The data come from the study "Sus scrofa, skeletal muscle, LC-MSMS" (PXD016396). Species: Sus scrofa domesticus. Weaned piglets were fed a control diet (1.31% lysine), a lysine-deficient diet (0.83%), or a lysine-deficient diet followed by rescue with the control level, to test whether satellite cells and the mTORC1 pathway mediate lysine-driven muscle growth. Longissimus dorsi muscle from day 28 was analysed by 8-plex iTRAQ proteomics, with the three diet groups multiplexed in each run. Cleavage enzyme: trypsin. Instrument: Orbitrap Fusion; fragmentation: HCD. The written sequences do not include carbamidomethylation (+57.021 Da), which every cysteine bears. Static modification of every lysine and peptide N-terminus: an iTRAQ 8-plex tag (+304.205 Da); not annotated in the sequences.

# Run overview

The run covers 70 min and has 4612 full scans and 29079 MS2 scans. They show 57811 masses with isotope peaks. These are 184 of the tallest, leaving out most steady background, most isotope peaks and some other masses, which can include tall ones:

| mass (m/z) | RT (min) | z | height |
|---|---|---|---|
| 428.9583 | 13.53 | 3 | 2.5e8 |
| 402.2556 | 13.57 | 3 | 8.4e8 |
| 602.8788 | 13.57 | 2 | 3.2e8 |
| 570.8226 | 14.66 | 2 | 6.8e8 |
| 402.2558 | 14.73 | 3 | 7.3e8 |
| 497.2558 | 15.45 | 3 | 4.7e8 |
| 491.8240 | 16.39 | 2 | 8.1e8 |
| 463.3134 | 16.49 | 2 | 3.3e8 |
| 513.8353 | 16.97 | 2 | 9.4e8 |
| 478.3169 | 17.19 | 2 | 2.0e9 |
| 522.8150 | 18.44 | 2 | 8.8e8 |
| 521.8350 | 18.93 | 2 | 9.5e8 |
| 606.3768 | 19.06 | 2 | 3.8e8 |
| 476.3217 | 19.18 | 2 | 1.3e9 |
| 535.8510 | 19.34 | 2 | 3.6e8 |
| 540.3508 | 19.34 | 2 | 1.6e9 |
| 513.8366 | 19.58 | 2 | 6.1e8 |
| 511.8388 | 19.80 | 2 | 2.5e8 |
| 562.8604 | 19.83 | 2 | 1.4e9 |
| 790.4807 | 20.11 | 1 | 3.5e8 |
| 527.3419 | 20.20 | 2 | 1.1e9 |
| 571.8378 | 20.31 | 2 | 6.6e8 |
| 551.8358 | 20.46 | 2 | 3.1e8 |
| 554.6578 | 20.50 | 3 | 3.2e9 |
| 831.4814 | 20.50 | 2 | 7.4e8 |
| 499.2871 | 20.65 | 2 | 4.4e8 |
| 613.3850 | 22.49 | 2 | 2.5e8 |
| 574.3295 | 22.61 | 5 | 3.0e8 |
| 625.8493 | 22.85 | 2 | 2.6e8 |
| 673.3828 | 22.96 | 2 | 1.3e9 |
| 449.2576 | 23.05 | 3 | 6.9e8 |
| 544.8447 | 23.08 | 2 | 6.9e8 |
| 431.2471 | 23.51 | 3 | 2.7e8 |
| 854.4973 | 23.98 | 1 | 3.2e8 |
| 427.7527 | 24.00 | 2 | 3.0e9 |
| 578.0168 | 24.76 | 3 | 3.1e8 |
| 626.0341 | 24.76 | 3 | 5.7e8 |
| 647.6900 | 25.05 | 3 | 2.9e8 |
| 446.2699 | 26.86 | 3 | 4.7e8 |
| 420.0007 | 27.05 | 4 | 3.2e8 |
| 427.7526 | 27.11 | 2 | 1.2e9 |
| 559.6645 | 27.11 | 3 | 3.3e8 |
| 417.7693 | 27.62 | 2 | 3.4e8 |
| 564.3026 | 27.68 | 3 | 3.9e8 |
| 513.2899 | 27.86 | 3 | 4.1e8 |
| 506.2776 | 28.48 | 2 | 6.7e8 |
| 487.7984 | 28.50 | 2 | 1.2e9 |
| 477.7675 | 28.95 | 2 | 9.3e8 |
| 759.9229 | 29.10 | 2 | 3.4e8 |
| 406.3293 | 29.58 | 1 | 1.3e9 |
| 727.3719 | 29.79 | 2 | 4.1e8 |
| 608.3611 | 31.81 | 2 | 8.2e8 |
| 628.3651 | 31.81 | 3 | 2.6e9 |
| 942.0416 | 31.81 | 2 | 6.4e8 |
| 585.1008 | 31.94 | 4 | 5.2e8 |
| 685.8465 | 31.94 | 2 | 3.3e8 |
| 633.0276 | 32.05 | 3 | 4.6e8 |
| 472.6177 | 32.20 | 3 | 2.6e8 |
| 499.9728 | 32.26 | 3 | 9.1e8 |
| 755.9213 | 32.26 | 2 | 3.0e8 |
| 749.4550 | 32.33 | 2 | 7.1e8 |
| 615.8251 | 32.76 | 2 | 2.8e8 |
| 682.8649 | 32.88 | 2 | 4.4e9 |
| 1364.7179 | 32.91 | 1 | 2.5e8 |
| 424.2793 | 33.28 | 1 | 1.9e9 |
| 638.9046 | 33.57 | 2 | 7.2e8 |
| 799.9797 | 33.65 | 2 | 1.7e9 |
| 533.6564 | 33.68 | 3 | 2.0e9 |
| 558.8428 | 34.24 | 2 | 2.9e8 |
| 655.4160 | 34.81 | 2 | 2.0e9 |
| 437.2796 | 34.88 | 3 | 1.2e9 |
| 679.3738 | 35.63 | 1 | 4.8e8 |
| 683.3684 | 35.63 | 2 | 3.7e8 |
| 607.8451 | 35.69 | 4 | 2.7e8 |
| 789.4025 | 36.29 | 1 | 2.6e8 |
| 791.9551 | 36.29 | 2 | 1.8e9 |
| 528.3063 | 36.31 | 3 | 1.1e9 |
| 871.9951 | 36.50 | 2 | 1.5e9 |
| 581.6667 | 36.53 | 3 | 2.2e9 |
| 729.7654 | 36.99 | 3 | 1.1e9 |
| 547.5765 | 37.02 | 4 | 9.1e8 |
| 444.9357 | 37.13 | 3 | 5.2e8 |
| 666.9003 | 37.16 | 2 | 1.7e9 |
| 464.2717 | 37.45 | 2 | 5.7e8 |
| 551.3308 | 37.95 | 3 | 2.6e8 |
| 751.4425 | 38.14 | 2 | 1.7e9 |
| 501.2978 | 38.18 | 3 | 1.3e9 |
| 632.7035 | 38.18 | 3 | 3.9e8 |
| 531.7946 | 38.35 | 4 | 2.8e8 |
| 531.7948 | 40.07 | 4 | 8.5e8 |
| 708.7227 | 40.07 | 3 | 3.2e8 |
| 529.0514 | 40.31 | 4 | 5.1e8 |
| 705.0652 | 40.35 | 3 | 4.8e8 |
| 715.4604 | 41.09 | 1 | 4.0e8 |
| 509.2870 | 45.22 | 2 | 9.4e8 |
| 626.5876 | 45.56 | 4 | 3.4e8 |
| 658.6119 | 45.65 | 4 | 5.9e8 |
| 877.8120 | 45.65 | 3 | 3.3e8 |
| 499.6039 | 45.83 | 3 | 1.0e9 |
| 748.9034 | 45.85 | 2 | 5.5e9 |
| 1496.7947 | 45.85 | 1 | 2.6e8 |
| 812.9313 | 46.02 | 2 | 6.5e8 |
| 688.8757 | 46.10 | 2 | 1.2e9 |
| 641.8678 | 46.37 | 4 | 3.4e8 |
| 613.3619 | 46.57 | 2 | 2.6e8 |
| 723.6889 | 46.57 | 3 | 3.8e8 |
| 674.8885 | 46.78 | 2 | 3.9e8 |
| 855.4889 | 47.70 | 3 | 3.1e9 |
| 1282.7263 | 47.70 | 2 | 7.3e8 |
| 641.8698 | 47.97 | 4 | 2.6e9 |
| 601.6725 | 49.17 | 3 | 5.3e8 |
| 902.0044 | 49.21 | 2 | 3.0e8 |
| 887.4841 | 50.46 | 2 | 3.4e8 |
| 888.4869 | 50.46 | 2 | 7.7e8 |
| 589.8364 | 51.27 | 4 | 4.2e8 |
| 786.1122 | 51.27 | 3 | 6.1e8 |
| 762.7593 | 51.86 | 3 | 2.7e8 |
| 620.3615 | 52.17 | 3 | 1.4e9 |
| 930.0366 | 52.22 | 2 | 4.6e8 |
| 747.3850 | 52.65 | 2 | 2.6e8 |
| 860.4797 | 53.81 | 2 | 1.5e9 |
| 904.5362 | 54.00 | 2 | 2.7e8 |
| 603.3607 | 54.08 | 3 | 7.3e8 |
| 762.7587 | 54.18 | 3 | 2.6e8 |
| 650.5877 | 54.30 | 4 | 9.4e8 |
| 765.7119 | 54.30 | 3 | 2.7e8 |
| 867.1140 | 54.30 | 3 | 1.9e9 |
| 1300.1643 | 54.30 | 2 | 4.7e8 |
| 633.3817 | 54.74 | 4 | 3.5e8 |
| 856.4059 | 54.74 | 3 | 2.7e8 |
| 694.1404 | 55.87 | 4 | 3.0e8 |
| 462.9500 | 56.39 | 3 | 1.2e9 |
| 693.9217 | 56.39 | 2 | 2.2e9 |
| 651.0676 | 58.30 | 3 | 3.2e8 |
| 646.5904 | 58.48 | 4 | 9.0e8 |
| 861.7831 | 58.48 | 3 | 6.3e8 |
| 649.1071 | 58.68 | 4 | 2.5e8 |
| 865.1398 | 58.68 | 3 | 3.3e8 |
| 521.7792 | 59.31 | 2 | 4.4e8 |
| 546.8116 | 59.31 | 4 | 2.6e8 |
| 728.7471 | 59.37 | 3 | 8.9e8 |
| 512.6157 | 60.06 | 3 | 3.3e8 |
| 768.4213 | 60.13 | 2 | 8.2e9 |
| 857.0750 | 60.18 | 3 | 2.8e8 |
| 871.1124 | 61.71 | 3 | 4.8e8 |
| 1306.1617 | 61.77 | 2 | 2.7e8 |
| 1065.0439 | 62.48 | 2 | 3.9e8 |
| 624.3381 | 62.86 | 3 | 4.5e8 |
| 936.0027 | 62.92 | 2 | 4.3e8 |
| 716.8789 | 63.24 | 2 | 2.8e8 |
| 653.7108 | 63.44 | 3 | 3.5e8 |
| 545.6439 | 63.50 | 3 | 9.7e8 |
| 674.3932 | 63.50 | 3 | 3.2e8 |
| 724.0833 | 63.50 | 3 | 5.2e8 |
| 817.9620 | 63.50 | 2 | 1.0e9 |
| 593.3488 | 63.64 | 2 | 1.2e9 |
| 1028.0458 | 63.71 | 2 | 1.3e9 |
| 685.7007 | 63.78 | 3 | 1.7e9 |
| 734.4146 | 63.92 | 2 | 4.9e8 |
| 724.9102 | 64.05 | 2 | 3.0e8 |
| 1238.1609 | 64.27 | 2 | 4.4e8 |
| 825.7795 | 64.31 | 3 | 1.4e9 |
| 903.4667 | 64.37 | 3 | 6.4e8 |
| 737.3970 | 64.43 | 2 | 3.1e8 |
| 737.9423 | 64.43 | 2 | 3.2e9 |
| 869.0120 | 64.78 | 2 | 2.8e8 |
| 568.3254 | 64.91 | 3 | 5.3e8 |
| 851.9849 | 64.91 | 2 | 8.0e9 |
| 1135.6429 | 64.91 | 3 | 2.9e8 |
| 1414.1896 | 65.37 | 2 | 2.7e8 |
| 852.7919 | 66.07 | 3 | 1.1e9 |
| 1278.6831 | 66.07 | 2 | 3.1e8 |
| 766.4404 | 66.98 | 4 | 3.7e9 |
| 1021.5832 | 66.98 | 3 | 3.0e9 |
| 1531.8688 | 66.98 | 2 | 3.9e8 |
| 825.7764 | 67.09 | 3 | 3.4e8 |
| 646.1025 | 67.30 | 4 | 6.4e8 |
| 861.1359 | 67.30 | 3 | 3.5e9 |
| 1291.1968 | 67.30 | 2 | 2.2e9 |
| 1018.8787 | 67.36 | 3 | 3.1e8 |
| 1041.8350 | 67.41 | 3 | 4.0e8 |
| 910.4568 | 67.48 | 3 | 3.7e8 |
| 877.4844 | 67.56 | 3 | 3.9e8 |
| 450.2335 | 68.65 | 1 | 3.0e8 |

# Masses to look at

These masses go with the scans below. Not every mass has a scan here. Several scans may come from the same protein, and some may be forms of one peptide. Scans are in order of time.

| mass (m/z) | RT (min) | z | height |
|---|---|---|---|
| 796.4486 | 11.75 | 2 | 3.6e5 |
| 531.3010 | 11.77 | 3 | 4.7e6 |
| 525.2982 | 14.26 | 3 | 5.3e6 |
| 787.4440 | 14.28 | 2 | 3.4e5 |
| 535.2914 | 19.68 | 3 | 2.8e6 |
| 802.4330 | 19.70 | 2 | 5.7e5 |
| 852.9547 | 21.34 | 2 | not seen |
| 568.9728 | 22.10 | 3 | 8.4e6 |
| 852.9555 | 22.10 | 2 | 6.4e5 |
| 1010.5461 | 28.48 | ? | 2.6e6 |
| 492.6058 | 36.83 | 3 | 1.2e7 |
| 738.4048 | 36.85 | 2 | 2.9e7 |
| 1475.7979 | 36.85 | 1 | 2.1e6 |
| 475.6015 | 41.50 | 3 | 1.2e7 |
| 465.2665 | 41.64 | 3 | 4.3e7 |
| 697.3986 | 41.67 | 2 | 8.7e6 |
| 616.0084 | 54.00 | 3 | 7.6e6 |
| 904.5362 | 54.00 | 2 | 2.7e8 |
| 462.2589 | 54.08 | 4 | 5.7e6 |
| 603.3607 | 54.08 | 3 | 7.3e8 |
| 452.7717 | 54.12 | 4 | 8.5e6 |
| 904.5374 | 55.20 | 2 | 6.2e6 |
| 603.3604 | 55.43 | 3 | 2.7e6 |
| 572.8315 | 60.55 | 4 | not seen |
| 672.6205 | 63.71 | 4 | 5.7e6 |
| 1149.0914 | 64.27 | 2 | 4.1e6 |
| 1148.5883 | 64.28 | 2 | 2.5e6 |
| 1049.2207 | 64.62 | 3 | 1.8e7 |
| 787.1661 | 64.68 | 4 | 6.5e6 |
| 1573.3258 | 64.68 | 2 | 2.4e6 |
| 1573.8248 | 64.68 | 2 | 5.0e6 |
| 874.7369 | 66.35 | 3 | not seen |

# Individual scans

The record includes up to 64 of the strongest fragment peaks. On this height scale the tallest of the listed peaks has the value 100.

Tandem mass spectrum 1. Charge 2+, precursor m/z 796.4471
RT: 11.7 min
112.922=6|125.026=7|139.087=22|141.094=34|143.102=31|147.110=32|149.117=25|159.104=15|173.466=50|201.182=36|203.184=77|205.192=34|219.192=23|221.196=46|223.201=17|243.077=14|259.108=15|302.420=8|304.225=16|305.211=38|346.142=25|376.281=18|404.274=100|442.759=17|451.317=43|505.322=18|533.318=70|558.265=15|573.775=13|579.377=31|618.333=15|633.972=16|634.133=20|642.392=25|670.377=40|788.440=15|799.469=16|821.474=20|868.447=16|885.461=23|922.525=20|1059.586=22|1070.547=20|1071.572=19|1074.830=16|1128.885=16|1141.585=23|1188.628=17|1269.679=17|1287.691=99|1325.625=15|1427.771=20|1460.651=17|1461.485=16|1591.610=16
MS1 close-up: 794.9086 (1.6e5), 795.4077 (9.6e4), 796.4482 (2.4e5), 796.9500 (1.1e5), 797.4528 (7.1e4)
Best match: VEHTNQGAK
Est. probability: 99%
Protein: Alpha-1,4 glucan phosphorylase (A0A8D2C2H4)
Fragment assignments: 404.274 (b1), 533.318 (b2), 451.317 (y1), 670.377 (b3), 305.211 (tag ion), 579.377 (y3), 642.392 (a3), 885.461 (b5), 1141.585 (b8), 1059.586 (y7), 922.525 (y6), 1070.547 (b7), 821.474 (y5), 376.281 (a1), 505.322 (a2), 1188.628 (y8), 868.447 (b5-NH3)

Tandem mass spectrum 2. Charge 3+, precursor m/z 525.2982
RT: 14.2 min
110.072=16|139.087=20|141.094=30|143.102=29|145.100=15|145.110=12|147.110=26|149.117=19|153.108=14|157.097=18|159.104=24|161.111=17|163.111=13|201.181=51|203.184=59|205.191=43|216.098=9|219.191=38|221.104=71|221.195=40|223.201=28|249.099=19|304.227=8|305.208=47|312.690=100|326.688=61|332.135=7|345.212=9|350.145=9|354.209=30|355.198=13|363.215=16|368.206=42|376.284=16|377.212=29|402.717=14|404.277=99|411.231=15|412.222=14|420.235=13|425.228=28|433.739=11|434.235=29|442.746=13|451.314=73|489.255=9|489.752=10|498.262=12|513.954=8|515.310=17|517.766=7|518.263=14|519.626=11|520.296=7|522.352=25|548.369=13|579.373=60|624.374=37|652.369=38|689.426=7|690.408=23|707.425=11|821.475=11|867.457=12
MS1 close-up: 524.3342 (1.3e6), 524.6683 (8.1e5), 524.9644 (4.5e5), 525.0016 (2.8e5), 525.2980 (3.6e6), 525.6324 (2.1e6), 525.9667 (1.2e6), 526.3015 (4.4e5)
Compared with scan 1, the neutral mass is about 18.01 Da lighter. Recurring here: scan 1's b1, y1, y3 and y5. Shifted by that mass: that scan's b2 to 515.310, b3 to 652.369, b5 to 867.457.
Best match: VE(-h2o)HTNQGAK
Est. probability: 90%
Protein: Alpha-1,4 glucan phosphorylase (A0A8D2C2H4)
Fragment assignments: 404.277 (b1), 451.314 (y1), 221.104 (internal E(-h2o)H-CO), 326.688 (b3^2), 579.373 (y3), 368.206 (b4-H2O^2), 652.369 (b3), 624.374 (a3), 434.235 (b5^2), 377.212 (b4^2), 425.228 (b5-H2O^2), 522.352 (y2), 690.408 (y4-NH3), 249.099 (internal E(-h2o)H), 515.310 (b2), 110.072 (H immonium), 376.284 (a1), 518.263 (b7-NH3^2), 867.457 (b5), 498.262 (b6^2), 707.425 (y4), 519.626 (parent-NH3^3), 821.475 (y5), 489.752 (b6-NH3^2), 350.145 (internal E(-h2o)HT), 216.098 (internal TN), 489.255 (b6-H2O^2), 332.135 (internal E(-h2o)HT-H2O), 517.766 (b7-H2O^2)

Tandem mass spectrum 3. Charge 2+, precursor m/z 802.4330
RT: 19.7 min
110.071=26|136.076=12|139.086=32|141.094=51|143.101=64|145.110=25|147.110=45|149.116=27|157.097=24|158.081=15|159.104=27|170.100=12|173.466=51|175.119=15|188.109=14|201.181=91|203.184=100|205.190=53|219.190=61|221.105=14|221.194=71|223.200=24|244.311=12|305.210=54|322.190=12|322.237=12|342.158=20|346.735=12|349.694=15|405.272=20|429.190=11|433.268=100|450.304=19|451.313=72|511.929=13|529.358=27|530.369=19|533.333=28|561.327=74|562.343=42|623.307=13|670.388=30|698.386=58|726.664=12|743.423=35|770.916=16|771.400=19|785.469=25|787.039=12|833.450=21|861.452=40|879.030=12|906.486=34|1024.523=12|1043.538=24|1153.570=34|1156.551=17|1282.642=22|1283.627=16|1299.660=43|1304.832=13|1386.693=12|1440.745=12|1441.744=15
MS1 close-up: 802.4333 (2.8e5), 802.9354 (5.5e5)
Best match: QQHYYEK
Est. probability: 99%
Protein: Alpha-1,4 glucan phosphorylase (A0A8D2C2H4)
Fragment assignments: 433.268 (b1), 561.327 (b2), 451.313 (y1), 698.386 (b3), 305.210 (tag ion), 562.343 (y2-H2O), 861.452 (b4), 743.423 (y3), 1153.570 (b6), 906.486 (y4), 670.388 (a3), 533.333 (a2), 110.071 (H immonium), 1043.538 (y5), 833.450 (a4), 405.272 (a1), 1024.523 (b5), 136.076 (Y immonium), 429.190 (internal QHY)

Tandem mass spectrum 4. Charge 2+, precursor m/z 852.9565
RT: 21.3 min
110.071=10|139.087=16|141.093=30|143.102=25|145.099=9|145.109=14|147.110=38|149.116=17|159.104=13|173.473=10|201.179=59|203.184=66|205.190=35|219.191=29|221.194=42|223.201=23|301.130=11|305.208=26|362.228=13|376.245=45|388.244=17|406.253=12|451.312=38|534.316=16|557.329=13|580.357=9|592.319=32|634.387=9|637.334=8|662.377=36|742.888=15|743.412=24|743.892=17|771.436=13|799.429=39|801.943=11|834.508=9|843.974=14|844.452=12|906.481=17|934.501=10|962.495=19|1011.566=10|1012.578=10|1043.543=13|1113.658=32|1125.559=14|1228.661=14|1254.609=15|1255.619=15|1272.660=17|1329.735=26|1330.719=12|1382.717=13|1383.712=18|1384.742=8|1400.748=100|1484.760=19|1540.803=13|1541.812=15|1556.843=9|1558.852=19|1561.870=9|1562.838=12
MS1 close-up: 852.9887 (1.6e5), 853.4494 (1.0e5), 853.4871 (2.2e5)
Against scan 3, this peptide measures about 101.05 Da heavier. Recurring here: scan 3's y1, y3, y4 and y5. Moved by the same mass: scan 3's b1 to 534.316 (b2 here), b2 to 662.377 (b3 here), b3 to 799.429 (b4 here), b4 to 962.495 (b5 here), b5 to 1125.559 (b6 here).
Best match: TQQHYYEK
Est. probability: 99%
Protein: Alpha-1,4 glucan phosphorylase (A0A8D2C2H4)
Fragment assignments: 799.429 (b4), 451.312 (y1), 662.377 (b3), 743.412 (y3), 962.495 (b5), 906.481 (y4), 534.316 (b2), 1255.619 (b7 M+1), 1254.609 (b7), 1125.559 (b6), 1043.543 (y5), 771.436 (a4), 406.253 (b1), 844.452 (parent-NH3^2), 934.501 (a5), 110.071 (H immonium), 580.357 (y2), 634.387 (a3)

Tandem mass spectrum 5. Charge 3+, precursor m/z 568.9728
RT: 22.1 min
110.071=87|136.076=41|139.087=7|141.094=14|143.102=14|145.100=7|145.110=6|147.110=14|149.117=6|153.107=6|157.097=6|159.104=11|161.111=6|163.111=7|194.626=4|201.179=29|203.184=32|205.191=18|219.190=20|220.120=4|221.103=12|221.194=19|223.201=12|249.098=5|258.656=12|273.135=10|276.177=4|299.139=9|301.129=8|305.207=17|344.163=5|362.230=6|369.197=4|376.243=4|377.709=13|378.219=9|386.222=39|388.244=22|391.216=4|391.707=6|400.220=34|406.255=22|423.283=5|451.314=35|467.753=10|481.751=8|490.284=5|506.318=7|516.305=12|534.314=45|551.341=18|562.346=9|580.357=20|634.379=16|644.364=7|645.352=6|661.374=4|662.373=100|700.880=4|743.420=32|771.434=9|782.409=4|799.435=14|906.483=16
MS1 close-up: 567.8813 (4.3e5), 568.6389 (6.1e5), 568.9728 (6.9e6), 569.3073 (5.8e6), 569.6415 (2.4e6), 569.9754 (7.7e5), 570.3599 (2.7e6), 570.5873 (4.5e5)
Same neutral mass as scan 4, at another charge. Recurring here: that scan's b1, b2, b3, b4, y1, y2, y3 and y4.
Best match: TQQHYYEK
Est. probability: 99%
Protein: Alpha-1,4 glucan phosphorylase (A0A8D2C2H4)
Fragment assignments: 662.373 (b3), 110.071 (H immonium), 534.314 (b2), 136.076 (Y immonium), 451.314 (y1), 400.220 (b4^2), 743.420 (y3), 406.255 (b1), 580.357 (y2), 906.483 (y4), 634.379 (a3), 799.435 (b4), 516.305 (b2-H2O), 273.135 (internal HY-CO), 562.346 (y2-H2O), 771.434 (a4), 301.129 (internal HY), 481.751 (b5^2), 506.318 (a2), 644.364 (b3-H2O), 645.352 (b3-NH3), 391.707 (b4-NH3^2), 391.216 (b4-H2O^2), 782.409 (b4-NH3)

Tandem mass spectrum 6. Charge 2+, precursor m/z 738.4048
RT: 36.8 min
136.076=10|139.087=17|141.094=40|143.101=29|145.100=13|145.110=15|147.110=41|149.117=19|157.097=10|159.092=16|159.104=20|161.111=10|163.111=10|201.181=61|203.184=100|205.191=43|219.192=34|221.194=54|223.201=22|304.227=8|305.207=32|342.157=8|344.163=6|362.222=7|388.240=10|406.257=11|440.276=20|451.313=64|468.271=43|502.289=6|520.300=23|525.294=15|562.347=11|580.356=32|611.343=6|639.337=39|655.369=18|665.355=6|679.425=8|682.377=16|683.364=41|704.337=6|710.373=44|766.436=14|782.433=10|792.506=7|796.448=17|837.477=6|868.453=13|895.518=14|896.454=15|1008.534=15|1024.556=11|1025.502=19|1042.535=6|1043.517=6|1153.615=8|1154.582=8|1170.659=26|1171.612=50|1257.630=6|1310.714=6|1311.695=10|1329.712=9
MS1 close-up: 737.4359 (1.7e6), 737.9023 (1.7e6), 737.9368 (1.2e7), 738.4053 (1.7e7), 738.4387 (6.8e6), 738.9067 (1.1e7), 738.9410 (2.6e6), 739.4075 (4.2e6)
Best match: YGNAWEK
Est. probability: 99%
Protein: Alpha-1,4 glucan phosphorylase (A0A8D2C2H4)
Fragment assignments: 451.313 (y1), 710.373 (b4), 468.271 (b1), 639.337 (b3), 580.356 (y2), 440.276 (a1), 1025.502 (b6), 682.377 (a4), 159.092 (W immonium), 1008.534 (y6), 896.454 (b5), 525.294 (b2), 766.436 (y3), 868.453 (a5), 562.347 (y2-H2O), 136.076 (Y immonium), 837.477 (y4), 611.343 (a3)

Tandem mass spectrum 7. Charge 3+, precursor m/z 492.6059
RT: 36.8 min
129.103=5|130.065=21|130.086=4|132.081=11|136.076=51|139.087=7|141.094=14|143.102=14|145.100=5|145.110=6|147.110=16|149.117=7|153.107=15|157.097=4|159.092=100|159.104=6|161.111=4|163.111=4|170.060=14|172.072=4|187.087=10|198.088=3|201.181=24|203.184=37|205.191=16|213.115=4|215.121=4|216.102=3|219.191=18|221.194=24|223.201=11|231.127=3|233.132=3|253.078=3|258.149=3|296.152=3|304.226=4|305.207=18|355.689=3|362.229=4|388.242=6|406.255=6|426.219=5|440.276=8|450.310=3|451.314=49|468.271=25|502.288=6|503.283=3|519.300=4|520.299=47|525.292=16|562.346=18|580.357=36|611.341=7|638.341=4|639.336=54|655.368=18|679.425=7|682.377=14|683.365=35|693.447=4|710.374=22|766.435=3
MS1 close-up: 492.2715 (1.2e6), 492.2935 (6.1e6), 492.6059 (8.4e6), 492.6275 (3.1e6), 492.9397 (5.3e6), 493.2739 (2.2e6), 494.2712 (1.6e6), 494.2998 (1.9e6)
Same neutral mass as scan 6, at another charge and at about the same time. Shared peaks include that scan's b1, b2, b3, b4, y1, y2 and y3.
Best match: YGNAWEK
Est. probability: 99%
Protein: Alpha-1,4 glucan phosphorylase (A0A8D2C2H4)
Fragment assignments: 159.092 (W immonium), 639.336 (b3), 136.076 (Y immonium), 451.314 (y1), 580.357 (y2), 468.271 (b1), 710.374 (b4), 562.346 (y2-H2O), 525.292 (b2), 682.377 (a4), 440.276 (a1), 611.341 (a3), 172.072 (internal GN), 766.435 (y3)

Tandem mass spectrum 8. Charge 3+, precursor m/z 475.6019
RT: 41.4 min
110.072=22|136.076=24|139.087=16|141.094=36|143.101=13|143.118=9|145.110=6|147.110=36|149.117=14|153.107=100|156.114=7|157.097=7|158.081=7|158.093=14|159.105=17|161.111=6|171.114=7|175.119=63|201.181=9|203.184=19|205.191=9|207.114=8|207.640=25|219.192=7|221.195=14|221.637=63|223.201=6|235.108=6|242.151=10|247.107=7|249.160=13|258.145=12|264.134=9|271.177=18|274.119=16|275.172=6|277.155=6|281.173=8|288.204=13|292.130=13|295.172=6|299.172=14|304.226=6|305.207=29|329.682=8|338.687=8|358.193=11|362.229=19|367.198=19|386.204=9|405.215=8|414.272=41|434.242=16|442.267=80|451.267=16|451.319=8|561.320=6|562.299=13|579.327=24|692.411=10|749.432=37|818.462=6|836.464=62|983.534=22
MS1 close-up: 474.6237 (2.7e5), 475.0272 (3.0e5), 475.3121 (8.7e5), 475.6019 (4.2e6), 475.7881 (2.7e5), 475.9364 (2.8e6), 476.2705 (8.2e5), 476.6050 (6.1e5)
Best match: HFSGLQYLR
Est. probability: 99%
Protein: Lumican (LUM, A0A8D1H059)
Fragment assignments: 175.119 (y1), 221.637 (b1^2), 836.464 (y7), 749.432 (y6), 136.076 (Y immonium), 579.327 (y4), 110.072 (H immonium), 983.534 (y8), 367.198 (b4^2), 271.177 (y2-NH3), 451.267 (y3), 434.242 (y3-NH3), 158.093 (y1-NH3), 299.172 (internal GLQ), 292.130 (internal QY), 562.299 (y4-NH3), 249.160 (internal YL-CO), 288.204 (y2), 258.145 (internal SGL), 358.193 (b4-H2O^2), 242.151 (internal LQ), 692.411 (y5), 143.118 (internal GL-CO), 264.134 (internal QY-CO), 386.204 (internal SGLQ), 405.215 (internal LQY), 338.687 (b3^2), 329.682 (b3-H2O^2), 207.114 (internal FS-CO), 171.114 (internal GL), 277.155 (internal YL), 295.172 (b2^2), 818.462 (y7-H2O), 561.320 (y4-H2O), 235.108 (internal FS)

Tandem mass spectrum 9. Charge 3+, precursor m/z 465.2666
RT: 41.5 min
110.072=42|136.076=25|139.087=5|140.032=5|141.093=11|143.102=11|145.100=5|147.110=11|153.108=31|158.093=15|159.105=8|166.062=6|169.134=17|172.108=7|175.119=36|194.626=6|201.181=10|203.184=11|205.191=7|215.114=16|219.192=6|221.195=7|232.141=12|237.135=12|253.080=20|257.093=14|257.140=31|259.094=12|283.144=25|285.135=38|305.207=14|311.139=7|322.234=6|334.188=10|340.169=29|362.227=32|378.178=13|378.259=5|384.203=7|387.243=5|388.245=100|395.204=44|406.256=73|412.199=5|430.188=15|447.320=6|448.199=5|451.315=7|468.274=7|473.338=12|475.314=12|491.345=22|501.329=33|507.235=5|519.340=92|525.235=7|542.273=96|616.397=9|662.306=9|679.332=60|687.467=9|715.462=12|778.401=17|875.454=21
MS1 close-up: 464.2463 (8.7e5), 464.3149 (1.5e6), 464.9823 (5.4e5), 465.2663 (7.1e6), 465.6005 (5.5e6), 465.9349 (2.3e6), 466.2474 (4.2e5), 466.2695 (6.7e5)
Best match: TLPVHFYGR
Est. probability: 99%
Protein: Alpha-1,4 glucan phosphorylase (A0A8D2C2H4)
Fragment assignments: 542.273 (y4), 519.340 (b2), 679.332 (y5), 395.204 (y3), 110.072 (H immonium), 285.135 (internal HF), 175.119 (y1), 501.329 (b2-H2O), 257.140 (internal HF-CO), 340.169 (y5^2), 283.144 (internal FY-CO), 136.076 (Y immonium), 491.345 (a2), 875.454 (y7), 778.401 (y6), 215.114 (y2-NH3), 158.093 (y1-NH3), 378.178 (y3-NH3), 715.462 (b4), 232.141 (y2), 237.135 (internal VH), 334.188 (internal PVH), 616.397 (b3), 687.467 (a4), 662.306 (y5-NH3), 311.139 (internal FY), 384.203 (internal VHF), 448.199 (internal HFY)

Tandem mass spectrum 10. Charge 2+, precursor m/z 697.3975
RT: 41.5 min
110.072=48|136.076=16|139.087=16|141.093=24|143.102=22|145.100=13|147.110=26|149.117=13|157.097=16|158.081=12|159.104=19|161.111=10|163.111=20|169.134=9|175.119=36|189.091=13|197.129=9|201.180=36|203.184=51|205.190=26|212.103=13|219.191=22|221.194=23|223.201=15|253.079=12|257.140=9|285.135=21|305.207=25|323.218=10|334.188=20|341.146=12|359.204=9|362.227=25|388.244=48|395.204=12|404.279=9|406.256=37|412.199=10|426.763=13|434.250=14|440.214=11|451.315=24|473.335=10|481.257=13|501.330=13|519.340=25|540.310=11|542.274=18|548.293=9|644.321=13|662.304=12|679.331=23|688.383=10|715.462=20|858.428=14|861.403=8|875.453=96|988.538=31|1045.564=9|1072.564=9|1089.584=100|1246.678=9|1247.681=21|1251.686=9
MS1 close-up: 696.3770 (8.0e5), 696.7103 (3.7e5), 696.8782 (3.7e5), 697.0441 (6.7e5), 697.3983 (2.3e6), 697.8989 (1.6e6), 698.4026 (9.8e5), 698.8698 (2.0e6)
Same neutral mass as scan 9, in a different charge state and at about the same time. The peaks in common include scan 9's b2, b4, y1, y3, y4, y5 and y7.
Best match: TLPVHFYGR
Est. probability: 99%
Protein: Alpha-1,4 glucan phosphorylase (A0A8D2C2H4)
Fragment assignments: 875.453 (y7), 110.072 (H immonium), 406.256 (b1), 175.119 (y1), 988.538 (y8), 519.340 (b2), 679.331 (y5), 715.462 (b4), 334.188 (internal PVH), 542.274 (y4), 136.076 (Y immonium), 858.428 (y7-NH3), 501.330 (b2-H2O), 481.257 (internal PVHF), 644.321 (internal PVHFY), 426.763 (b5^2), 662.304 (y5-NH3), 395.204 (y3), 688.383 (parent-H2O^2)

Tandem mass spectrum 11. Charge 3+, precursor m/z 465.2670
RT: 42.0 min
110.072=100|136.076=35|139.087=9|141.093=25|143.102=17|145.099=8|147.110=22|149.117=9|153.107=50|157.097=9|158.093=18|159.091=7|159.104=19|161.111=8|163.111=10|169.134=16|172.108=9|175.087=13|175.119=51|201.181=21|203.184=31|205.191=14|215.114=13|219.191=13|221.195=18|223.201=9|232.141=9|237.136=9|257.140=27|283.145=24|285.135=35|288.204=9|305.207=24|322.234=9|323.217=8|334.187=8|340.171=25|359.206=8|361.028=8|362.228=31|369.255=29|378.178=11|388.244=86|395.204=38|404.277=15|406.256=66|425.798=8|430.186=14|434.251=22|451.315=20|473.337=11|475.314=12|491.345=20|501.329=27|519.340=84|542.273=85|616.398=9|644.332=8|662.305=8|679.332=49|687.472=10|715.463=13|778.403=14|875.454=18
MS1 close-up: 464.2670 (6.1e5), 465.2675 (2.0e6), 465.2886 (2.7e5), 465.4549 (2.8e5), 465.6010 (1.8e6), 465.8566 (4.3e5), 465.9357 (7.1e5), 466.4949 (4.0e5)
Same precursor as scan 9 and at about the same time. The peaks in common include that scan's y1, y2, y3, y4, y5, y5^2, y6 and y7.
Best match: TLPVHFYGR
Est. probability: 99%
Protein: Alpha-1,4 glucan phosphorylase (A0A8D2C2H4)
Fragment assignments: 110.072 (H immonium), 542.273 (y4), 519.340 (b2), 175.119 (y1), 679.332 (y5), 395.204 (y3), 136.076 (Y immonium), 285.135 (internal HF), 501.329 (b2-H2O), 257.140 (internal HF-CO), 340.171 (y5^2), 491.345 (a2), 875.454 (y7), 158.093 (y1-NH3), 778.403 (y6), 215.114 (y2-NH3), 715.463 (b4), 378.178 (y3-NH3), 687.472 (a4), 237.136 (internal VH), 232.141 (y2), 616.398 (b3), 334.187 (internal PVH), 662.305 (y5-NH3)

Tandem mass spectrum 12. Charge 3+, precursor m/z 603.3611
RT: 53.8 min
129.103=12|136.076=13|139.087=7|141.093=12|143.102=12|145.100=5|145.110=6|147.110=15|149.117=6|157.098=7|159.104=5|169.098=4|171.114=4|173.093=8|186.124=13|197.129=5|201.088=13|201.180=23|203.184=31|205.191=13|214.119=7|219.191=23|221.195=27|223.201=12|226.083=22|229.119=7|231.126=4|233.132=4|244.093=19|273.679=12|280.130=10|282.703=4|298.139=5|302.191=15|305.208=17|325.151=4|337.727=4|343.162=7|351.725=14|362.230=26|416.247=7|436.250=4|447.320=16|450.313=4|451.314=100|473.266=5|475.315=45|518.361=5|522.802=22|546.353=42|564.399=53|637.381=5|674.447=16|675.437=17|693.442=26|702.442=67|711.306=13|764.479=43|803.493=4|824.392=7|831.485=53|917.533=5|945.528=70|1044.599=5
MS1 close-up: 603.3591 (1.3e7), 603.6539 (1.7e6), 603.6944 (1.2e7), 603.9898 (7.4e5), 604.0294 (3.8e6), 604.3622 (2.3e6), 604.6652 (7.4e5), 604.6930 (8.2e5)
Best match: GLAGVENVAELK
Est. probability: 99%
Protein: Alpha-1,4 glucan phosphorylase (A0A8D2C2H4)
Fragment assignments: 451.314 (y1), 945.528 (b7), 702.442 (b5), 564.399 (y2), 831.485 (b6), 475.315 (b2), 764.479 (y4), 546.353 (b3), 362.230 (b1), 693.442 (y3), 226.083 (internal EN-H2O), 244.093 (internal EN), 675.437 (y3-H2O), 674.447 (a5), 447.320 (a2), 201.088 (internal AE), 186.124 (internal NV-CO), 129.103 (internal GV-CO), 173.093 (internal AE-CO), 157.098 (internal GV), 343.162 (internal VEN), 214.119 (internal NV), 229.119 (internal VE), 1044.599 (b8), 917.533 (a7), 518.361 (a3), 803.493 (a6), 171.114 (internal VA), 325.151 (internal VEN-H2O), 282.703 (y2^2)

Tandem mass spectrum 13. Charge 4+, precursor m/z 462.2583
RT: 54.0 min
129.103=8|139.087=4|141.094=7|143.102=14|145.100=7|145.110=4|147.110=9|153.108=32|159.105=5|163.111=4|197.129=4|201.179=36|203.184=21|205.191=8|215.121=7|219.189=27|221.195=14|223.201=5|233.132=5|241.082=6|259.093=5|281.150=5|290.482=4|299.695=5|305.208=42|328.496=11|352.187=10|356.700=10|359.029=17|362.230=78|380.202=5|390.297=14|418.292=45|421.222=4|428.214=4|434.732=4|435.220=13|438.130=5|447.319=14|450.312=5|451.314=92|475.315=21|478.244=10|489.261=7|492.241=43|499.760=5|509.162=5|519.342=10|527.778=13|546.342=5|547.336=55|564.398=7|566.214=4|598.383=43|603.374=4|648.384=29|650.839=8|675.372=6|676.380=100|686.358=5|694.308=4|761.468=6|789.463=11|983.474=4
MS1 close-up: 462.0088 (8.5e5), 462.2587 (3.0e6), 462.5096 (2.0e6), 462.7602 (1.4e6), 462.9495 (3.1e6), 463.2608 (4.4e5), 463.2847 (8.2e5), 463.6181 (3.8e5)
Compared with scan 12, this peptide measures about 37.94 Da heavier. The peaks in common include that scan's b1, b2, b3, y1 and y2. Shifted by that mass: scan 12's b7 to 983.474.
Best match: GLAGVENVAELK with a calcium ion in place of two protons (+37.947 Da); the site is not settled
Est. probability: 90%
Protein: Alpha-1,4 glucan phosphorylase (A0A8D2C2H4)
Fragment assignments: 451.314 (y1), 362.230 (b1), 475.315 (b2), 447.319 (a2), 650.839 (y9^2), 564.398 (y2), 546.342 (b3), 438.130 (internal GVE(ca)N), 686.358 (y10^2), 603.374 (b4), 983.474 (b7)

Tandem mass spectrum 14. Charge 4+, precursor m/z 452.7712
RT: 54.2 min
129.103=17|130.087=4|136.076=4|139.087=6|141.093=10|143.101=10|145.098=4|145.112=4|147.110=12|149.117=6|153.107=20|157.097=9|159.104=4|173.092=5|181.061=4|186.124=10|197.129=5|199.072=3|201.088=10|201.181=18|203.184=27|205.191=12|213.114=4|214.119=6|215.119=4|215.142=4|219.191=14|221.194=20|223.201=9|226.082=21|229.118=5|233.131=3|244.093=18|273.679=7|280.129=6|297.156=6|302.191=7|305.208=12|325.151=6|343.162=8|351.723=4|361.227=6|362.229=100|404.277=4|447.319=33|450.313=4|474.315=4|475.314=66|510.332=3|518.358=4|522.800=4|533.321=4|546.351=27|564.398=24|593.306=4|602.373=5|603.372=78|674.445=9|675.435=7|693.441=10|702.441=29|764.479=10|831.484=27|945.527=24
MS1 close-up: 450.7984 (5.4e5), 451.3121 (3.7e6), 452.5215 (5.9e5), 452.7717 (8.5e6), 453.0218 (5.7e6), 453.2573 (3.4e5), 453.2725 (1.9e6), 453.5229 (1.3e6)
The same neutral mass as scan 12, in a different charge state and at about the same time. The peaks in common include that scan's b2, b3, b5, b6, b7, y2, y3 and y4.
Best match: GLAGVENVAELK
Est. probability: 99%
Protein: Alpha-1,4 glucan phosphorylase (A0A8D2C2H4)
Fragment assignments: 362.229 (b1), 603.372 (b4), 475.314 (b2), 447.319 (a2), 702.441 (b5), 546.351 (b3), 831.484 (b6), 564.398 (y2), 945.527 (b7), 226.082 (internal EN-H2O), 244.093 (internal EN), 129.103 (internal GV-CO), 764.479 (y4), 186.124 (internal NV-CO), 201.088 (internal AE), 693.441 (y3), 674.445 (a5), 157.097 (internal GV), 675.435 (y3-H2O), 214.119 (internal NV), 173.092 (internal AE-CO), 229.118 (internal VE), 518.358 (a3)

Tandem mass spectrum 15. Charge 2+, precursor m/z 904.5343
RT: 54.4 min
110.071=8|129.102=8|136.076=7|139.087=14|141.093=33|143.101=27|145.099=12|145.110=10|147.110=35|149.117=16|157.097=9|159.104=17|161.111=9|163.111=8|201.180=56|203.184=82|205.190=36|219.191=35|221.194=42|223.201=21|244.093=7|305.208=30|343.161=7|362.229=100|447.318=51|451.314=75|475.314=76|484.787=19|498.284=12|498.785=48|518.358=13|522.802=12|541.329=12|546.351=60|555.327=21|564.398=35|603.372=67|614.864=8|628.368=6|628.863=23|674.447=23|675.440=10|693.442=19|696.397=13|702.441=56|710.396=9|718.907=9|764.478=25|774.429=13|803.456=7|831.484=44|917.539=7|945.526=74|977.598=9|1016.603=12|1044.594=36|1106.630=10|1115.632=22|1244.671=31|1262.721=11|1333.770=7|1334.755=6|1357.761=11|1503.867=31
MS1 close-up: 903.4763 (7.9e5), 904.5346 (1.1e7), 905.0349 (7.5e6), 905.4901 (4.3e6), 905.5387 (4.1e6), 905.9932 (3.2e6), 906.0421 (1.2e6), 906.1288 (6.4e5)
The same neutral mass as scan 14, in a different charge state and at about the same time. The peaks in common include scan 14's b3, b4, b5, b6, b7, y2, y3 and y4.
Best match: GLAGVENVAELK
Est. probability: 99%
Protein: Alpha-1,4 glucan phosphorylase (A0A8D2C2H4)
Fragment assignments: 362.229 (b1), 475.314 (b2), 451.314 (y1), 945.526 (b7), 603.372 (b4), 546.351 (b3), 702.441 (b5), 447.318 (a2), 831.484 (b6), 1044.594 (b8), 564.398 (y2), 1244.671 (b10), 764.478 (y4), 674.447 (a5), 1115.632 (b9), 693.442 (y3), 518.358 (a3), 1016.603 (a8), 1357.761 (b11), 1262.721 (y9), 1106.630 (y7), 977.598 (y6), 157.097 (internal GV), 129.102 (internal GV-CO), 244.093 (internal EN), 1333.770 (y10), 343.161 (internal VEN)

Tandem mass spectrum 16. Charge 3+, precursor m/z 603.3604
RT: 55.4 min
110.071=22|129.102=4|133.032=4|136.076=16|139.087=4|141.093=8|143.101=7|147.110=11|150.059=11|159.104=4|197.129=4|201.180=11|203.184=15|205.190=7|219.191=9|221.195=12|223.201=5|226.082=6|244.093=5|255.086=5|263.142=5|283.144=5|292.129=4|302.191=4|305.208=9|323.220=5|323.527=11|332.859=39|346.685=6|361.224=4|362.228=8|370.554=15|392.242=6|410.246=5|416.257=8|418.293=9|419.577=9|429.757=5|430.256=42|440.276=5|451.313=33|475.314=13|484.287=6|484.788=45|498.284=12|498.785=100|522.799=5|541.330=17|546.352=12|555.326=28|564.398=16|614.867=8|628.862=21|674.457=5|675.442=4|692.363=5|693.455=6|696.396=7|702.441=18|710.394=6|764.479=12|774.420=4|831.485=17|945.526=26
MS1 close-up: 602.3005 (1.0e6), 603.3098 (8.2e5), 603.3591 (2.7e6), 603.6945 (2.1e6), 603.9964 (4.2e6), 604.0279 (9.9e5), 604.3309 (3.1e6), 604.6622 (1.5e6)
Same precursor as scan 12, but 2 min later. Shared peaks include scan 12's b2, b3, b5, b6, b7, y1, y2 and y4.
Best match: GLAGVENVAELK
Est. probability: 99%
Protein: Alpha-1,4 glucan phosphorylase (A0A8D2C2H4)
Fragment assignments: 451.313 (y1), 945.526 (b7), 702.441 (b5), 831.485 (b6), 564.398 (y2), 475.314 (b2), 764.479 (y4), 546.352 (b3), 362.228 (b1)

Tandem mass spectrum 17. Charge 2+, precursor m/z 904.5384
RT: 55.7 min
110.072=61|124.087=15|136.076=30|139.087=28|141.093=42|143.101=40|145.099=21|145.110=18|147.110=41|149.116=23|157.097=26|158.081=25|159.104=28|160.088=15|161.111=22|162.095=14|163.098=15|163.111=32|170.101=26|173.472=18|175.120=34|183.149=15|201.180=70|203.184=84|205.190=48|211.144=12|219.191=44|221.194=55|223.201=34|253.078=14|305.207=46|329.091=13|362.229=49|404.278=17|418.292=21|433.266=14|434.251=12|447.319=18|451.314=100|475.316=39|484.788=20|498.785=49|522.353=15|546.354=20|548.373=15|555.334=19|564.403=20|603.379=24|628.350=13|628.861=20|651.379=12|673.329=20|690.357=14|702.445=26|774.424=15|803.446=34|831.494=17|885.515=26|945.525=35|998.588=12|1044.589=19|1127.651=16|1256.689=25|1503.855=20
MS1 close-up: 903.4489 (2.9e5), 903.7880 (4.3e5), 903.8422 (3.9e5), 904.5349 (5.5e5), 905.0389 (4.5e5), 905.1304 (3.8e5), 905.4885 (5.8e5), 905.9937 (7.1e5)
The same neutral mass as scan 12, in a different charge state, but 2 min later. The peaks in common include scan 12's b2, b3, b5, b6, b7, b8, y1 and y2.
Best match: GLAGVENVAELK
Est. probability: 99%
Protein: Alpha-1,4 glucan phosphorylase (A0A8D2C2H4)
Fragment assignments: 451.314 (y1), 362.229 (b1), 475.316 (b2), 945.525 (b7), 702.445 (b5), 603.379 (b4), 564.403 (y2), 546.354 (b3), 1044.589 (b8), 447.319 (a2), 831.494 (b6)

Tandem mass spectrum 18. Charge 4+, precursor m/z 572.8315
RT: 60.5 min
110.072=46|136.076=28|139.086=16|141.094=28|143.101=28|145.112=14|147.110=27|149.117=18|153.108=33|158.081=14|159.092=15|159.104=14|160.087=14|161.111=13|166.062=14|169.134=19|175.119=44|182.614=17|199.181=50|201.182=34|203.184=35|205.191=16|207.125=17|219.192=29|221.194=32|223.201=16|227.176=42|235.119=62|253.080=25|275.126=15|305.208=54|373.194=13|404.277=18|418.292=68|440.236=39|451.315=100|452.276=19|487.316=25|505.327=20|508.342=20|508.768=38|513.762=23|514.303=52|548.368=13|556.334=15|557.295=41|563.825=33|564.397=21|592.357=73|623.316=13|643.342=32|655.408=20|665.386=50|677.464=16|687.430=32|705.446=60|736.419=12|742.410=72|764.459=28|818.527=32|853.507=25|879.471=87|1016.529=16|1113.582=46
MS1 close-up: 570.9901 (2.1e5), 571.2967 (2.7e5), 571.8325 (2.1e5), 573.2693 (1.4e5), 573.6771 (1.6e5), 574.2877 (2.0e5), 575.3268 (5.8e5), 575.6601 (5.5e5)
Best match: LSSLIIIMPHHVEPLER
Est. probability: 99%
Protein: Serpin H1 (A0A480U2E1)
Fragment assignments: 879.471 (y7), 592.357 (b3), 742.410 (y6), 235.119 (internal PH), 705.446 (b4), 514.303 (y4), 199.181 (internal LI-CO), 1113.582 (y9), 110.072 (H immonium), 175.119 (y1), 227.176 (internal LI), 557.295 (y9^2), 440.236 (y7^2), 508.768 (y8^2), 818.527 (b5), 687.430 (b4-H2O), 643.342 (y5), 487.316 (b2-H2O), 505.327 (b2), 207.125 (internal PH-CO), 1016.529 (y8), 275.126 (internal HH)

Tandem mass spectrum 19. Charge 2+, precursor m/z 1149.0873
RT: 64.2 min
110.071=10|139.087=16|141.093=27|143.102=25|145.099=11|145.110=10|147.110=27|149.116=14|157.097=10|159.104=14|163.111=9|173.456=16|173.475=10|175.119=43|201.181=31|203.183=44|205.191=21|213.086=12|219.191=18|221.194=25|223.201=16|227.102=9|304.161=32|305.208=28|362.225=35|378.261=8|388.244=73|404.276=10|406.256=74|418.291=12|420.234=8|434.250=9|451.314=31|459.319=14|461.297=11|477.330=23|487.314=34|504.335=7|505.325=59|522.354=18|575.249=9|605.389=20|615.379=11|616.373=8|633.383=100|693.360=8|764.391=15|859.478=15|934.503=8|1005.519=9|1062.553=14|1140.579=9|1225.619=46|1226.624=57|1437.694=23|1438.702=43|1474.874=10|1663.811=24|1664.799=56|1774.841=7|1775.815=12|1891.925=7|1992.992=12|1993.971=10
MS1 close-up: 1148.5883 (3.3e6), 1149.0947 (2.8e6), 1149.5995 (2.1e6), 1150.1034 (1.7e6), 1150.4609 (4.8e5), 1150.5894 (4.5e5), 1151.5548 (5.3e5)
Best match: TVQPEPDYGAAVAFLEER selected as M+1
Est. probability: 99%
Protein: Aminoacylase-1 (ACY1, P37111)
Fragment assignments: 633.383 (b3), 406.256 (b1), 505.325 (b2), 1226.624 (y11 M+1), 1225.619 (y11), 175.119 (y1), 1438.702 (y13 M+1), 487.314 (b2-H2O), 304.161 (y2), 1663.811 (y15), 1437.694 (y13), 477.330 (a2), 605.389 (a3), 859.478 (b5), 764.391 (y6), 1062.553 (y10), 1992.992 (b16), 213.086 (internal PD), 615.379 (b3-H2O), 227.102 (internal PE), 1005.519 (y9), 934.503 (y8), 378.261 (a1), 693.360 (y5), 1774.841 (y16-NH3)

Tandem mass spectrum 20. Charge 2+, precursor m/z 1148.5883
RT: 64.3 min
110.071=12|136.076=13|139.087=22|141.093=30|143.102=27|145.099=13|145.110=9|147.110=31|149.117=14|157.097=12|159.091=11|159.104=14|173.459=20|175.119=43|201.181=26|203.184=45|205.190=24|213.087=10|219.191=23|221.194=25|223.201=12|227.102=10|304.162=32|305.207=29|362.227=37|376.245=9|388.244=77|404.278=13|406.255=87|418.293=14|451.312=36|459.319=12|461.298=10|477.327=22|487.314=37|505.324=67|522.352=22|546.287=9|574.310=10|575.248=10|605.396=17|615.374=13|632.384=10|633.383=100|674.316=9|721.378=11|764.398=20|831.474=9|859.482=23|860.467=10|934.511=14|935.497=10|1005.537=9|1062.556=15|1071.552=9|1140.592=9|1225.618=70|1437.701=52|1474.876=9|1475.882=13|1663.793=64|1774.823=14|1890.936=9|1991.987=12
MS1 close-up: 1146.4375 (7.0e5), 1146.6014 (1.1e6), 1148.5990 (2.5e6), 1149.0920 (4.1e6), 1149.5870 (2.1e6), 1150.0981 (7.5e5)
Best match: TVQPEPDYGAAVAFLEER
Est. probability: 99%
Protein: Aminoacylase-1 (ACY1, P37111)
Fragment assignments: 633.383 (b3), 406.255 (b1), 1225.618 (y11), 505.324 (b2), 1663.793 (y15), 1437.701 (y13), 175.119 (y1), 487.314 (b2-H2O), 304.162 (y2), 859.482 (b5), 477.327 (a2), 764.398 (y6), 605.396 (a3), 1062.556 (y10), 1774.823 (y16-NH3), 934.511 (y8), 615.374 (b3-H2O), 136.076 (Y immonium), 575.248 (internal PDYGAA), 227.102 (internal PE), 213.087 (internal PD), 1071.552 (b7), 546.287 (y4), 1890.936 (y17), 1005.537 (y9)

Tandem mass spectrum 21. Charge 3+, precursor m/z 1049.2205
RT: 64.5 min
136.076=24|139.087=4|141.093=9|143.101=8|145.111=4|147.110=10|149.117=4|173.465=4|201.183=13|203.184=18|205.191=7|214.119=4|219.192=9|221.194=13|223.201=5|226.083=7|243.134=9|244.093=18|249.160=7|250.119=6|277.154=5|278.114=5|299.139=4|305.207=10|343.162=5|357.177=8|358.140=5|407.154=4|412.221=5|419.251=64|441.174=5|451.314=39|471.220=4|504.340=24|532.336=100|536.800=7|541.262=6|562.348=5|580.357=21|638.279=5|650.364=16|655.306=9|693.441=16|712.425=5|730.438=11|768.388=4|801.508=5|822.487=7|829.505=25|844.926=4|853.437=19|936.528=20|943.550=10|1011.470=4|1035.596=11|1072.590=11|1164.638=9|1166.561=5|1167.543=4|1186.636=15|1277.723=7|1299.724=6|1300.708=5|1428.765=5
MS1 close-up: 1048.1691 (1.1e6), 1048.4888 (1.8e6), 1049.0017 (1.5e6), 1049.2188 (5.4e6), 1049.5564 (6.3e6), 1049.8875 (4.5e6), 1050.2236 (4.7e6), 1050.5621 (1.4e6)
Best match: NIPTVNENLENYYLEVNELEK
Est. probability: 99%
Protein: Lumican (LUM, A0A8D1H059)
Fragment assignments: 532.336 (b2), 419.251 (b1), 451.314 (y1), 829.505 (b5), 504.340 (a2), 136.076 (Y immonium), 580.357 (y2), 936.528 (y5), 244.093 (internal NE), 693.441 (y3), 1186.636 (b8), 1035.596 (y6), 1072.590 (b7), 730.438 (b4), 943.550 (b6), 1164.638 (y7), 243.134 (internal LE), 655.306 (internal PTVNEN), 357.177 (internal ENL), 226.083 (internal NE-H2O), 822.487 (y4), 1277.723 (y8), 249.160 (internal YL-CO), 250.119 (internal NY-CO), 541.262 (internal PTVNE), 1299.724 (b9), 562.348 (y2-H2O), 441.174 (internal NYY), 712.425 (b4-H2O), 277.154 (internal YL), 278.114 (internal NY), 343.162 (internal VNE), 801.508 (a5), 412.221 (internal PTVN), 1428.765 (b10), 214.119 (internal VN), 471.220 (internal NENL), 407.154 (internal ENY)

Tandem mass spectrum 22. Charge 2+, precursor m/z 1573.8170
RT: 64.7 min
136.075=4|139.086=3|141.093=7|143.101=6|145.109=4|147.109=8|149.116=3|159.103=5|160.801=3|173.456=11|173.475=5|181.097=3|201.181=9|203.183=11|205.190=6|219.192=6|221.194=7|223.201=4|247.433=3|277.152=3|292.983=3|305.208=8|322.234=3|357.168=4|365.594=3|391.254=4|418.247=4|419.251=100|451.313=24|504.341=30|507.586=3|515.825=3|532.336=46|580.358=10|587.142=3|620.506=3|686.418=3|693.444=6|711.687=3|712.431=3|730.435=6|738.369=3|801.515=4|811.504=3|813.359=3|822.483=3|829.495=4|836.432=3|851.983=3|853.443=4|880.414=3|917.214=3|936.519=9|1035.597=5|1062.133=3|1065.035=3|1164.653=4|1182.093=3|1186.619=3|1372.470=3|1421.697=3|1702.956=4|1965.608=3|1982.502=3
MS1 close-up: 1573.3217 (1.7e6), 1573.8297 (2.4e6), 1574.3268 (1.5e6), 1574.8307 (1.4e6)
Best match: NIPTVNENLENYYLEVNELEK selected as M+1
Est. probability: 55%
Alternative assignments: NIPTVNENLEN(deam)YYLEVNELEK (prob. 35%)
Deamidation and a 13C precursor both add about 1 Da.
Protein: Lumican (LUM, A0A8D1H059)
Fragment assignments (top candidate): 419.251 (b1), 532.336 (b2), 504.341 (a2), 451.313 (y1), 580.358 (y2), 936.519 (y5), 305.208 (tag ion), 730.435 (b4), 693.444 (y3), 1035.597 (y6), 1164.653 (y7), 829.495 (b5), 136.075 (Y immonium), 391.254 (a1), 277.152 (internal YL), 1186.619 (b8), 822.483 (y4), 712.431 (b4-H2O), 811.504 (b5-H2O)

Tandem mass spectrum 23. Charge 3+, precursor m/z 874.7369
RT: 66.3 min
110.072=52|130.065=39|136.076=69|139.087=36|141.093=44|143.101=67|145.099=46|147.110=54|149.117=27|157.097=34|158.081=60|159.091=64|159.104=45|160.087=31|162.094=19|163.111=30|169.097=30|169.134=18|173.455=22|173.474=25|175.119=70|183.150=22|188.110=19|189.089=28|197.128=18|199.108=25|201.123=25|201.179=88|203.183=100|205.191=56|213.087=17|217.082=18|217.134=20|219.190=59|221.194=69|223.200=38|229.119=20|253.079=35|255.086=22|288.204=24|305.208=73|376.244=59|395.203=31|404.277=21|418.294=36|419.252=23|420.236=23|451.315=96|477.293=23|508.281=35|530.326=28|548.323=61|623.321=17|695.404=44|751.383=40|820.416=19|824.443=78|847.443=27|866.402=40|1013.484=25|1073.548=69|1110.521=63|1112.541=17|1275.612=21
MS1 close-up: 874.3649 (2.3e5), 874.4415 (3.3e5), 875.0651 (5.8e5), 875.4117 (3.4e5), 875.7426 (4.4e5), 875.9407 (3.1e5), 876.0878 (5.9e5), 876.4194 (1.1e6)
Best match: ATAFEWDTDGNPFDQDIYGR
Est. probability: 99%
Protein: Serpin H1 (A0A480U2E1)
Fragment assignments: 824.443 (b5), 175.119 (y1), 136.076 (Y immonium), 159.091 (W immonium), 1110.521 (y9), 376.244 (b1), 695.404 (b4), 866.402 (y7), 751.383 (y6), 508.281 (y4), 395.203 (y3), 530.326 (b3-H2O), 1013.484 (y8), 477.293 (b2), 623.321 (y5)

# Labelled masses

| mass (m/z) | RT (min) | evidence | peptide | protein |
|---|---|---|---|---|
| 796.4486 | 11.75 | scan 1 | VEHTNQGAK | Alpha-1,4 glucan phosphorylase (A0A8D2C2H4) |
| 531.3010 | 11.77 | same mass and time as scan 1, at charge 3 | VEHTNQGAK | Alpha-1,4 glucan phosphorylase (A0A8D2C2H4) |
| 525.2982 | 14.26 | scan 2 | VE(-h2o)HTNQGAK | Alpha-1,4 glucan phosphorylase (A0A8D2C2H4) |
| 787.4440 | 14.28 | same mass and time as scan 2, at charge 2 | VE(-h2o)HTNQGAK | Alpha-1,4 glucan phosphorylase (A0A8D2C2H4) |
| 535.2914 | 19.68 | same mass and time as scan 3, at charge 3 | QQHYYEK | Alpha-1,4 glucan phosphorylase (A0A8D2C2H4) |
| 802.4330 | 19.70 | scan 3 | QQHYYEK | Alpha-1,4 glucan phosphorylase (A0A8D2C2H4) |
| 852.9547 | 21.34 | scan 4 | TQQHYYEK | Alpha-1,4 glucan phosphorylase (A0A8D2C2H4) |
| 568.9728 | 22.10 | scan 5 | TQQHYYEK | Alpha-1,4 glucan phosphorylase (A0A8D2C2H4) |
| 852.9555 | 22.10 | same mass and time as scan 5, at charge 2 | TQQHYYEK | Alpha-1,4 glucan phosphorylase (A0A8D2C2H4) |
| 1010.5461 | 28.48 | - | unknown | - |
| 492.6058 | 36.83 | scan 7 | YGNAWEK | Alpha-1,4 glucan phosphorylase (A0A8D2C2H4) |
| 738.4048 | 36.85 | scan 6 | YGNAWEK | Alpha-1,4 glucan phosphorylase (A0A8D2C2H4) |
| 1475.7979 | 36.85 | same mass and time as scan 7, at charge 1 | YGNAWEK | Alpha-1,4 glucan phosphorylase (A0A8D2C2H4) |
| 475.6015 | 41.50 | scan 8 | HFSGLQYLR | LUM |
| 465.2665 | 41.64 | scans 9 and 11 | TLPVHFYGR | Alpha-1,4 glucan phosphorylase (A0A8D2C2H4) |
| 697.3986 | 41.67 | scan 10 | TLPVHFYGR | Alpha-1,4 glucan phosphorylase (A0A8D2C2H4) |
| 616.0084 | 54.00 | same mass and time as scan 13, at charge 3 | GLAGVENVAELK and a calcium ion in place of two protons (+37.947 Da), position not fixed by the fragments | Alpha-1,4 glucan phosphorylase (A0A8D2C2H4) |
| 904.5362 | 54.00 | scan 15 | GLAGVENVAELK | Alpha-1,4 glucan phosphorylase (A0A8D2C2H4) |
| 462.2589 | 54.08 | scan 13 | GLAGVENVAELK plus a calcium ion in place of two protons (+37.947 Da), site not determined | Alpha-1,4 glucan phosphorylase (A0A8D2C2H4) |
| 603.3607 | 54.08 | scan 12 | GLAGVENVAELK | Alpha-1,4 glucan phosphorylase (A0A8D2C2H4) |
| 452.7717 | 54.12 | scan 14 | GLAGVENVAELK | Alpha-1,4 glucan phosphorylase (A0A8D2C2H4) |
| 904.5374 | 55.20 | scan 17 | GLAGVENVAELK | Alpha-1,4 glucan phosphorylase (A0A8D2C2H4) |
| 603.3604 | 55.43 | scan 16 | GLAGVENVAELK | Alpha-1,4 glucan phosphorylase (A0A8D2C2H4) |
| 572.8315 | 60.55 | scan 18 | LSSLIIIMPHHVEPLER | Serpin H1 (A0A480U2E1) |
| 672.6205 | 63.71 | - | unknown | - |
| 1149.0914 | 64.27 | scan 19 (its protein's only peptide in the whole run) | TVQPEPDYGAAVAFLEER selected as M+1 | ACY1 (rests on one peptide) |
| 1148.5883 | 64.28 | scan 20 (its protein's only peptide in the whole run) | TVQPEPDYGAAVAFLEER | ACY1 (rests on one peptide) |
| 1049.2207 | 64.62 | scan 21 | NIPTVNENLENYYLEVNELEK | LUM |
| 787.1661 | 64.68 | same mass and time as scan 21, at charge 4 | NIPTVNENLENYYLEVNELEK | LUM |
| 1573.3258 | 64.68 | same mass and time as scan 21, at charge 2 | NIPTVNENLENYYLEVNELEK | LUM |
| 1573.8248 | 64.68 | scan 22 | NIPTVNENLENYYLEVNELEK selected as M+1 (uncertain) | LUM |
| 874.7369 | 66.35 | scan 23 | ATAFEWDTDGNPFDQDIYGR | Serpin H1 (A0A480U2E1) |

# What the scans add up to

- Scans 1, 2, 3, 4, 5, 6, 7, 9, 10, 11, 12, 13, 14, 15, 16 and 17: 6 peptides of Alpha-1,4 glucan phosphorylase (A0A8D2C2H4). These scans cover residues 545-556, 598-605, 713-719 and 725-742 of its 1369 residues.
- Scans 8, 21 and 22: 2 peptides of Lumican (LUM, A0A8D1H059). These scans cover residues 239-247 and 280-300 of its 350 residues.
- Scans 18 and 23: 2 peptides of Serpin H1 (A0A480U2E1). These scans cover residues 344-360 and 434-453 of its 498 residues.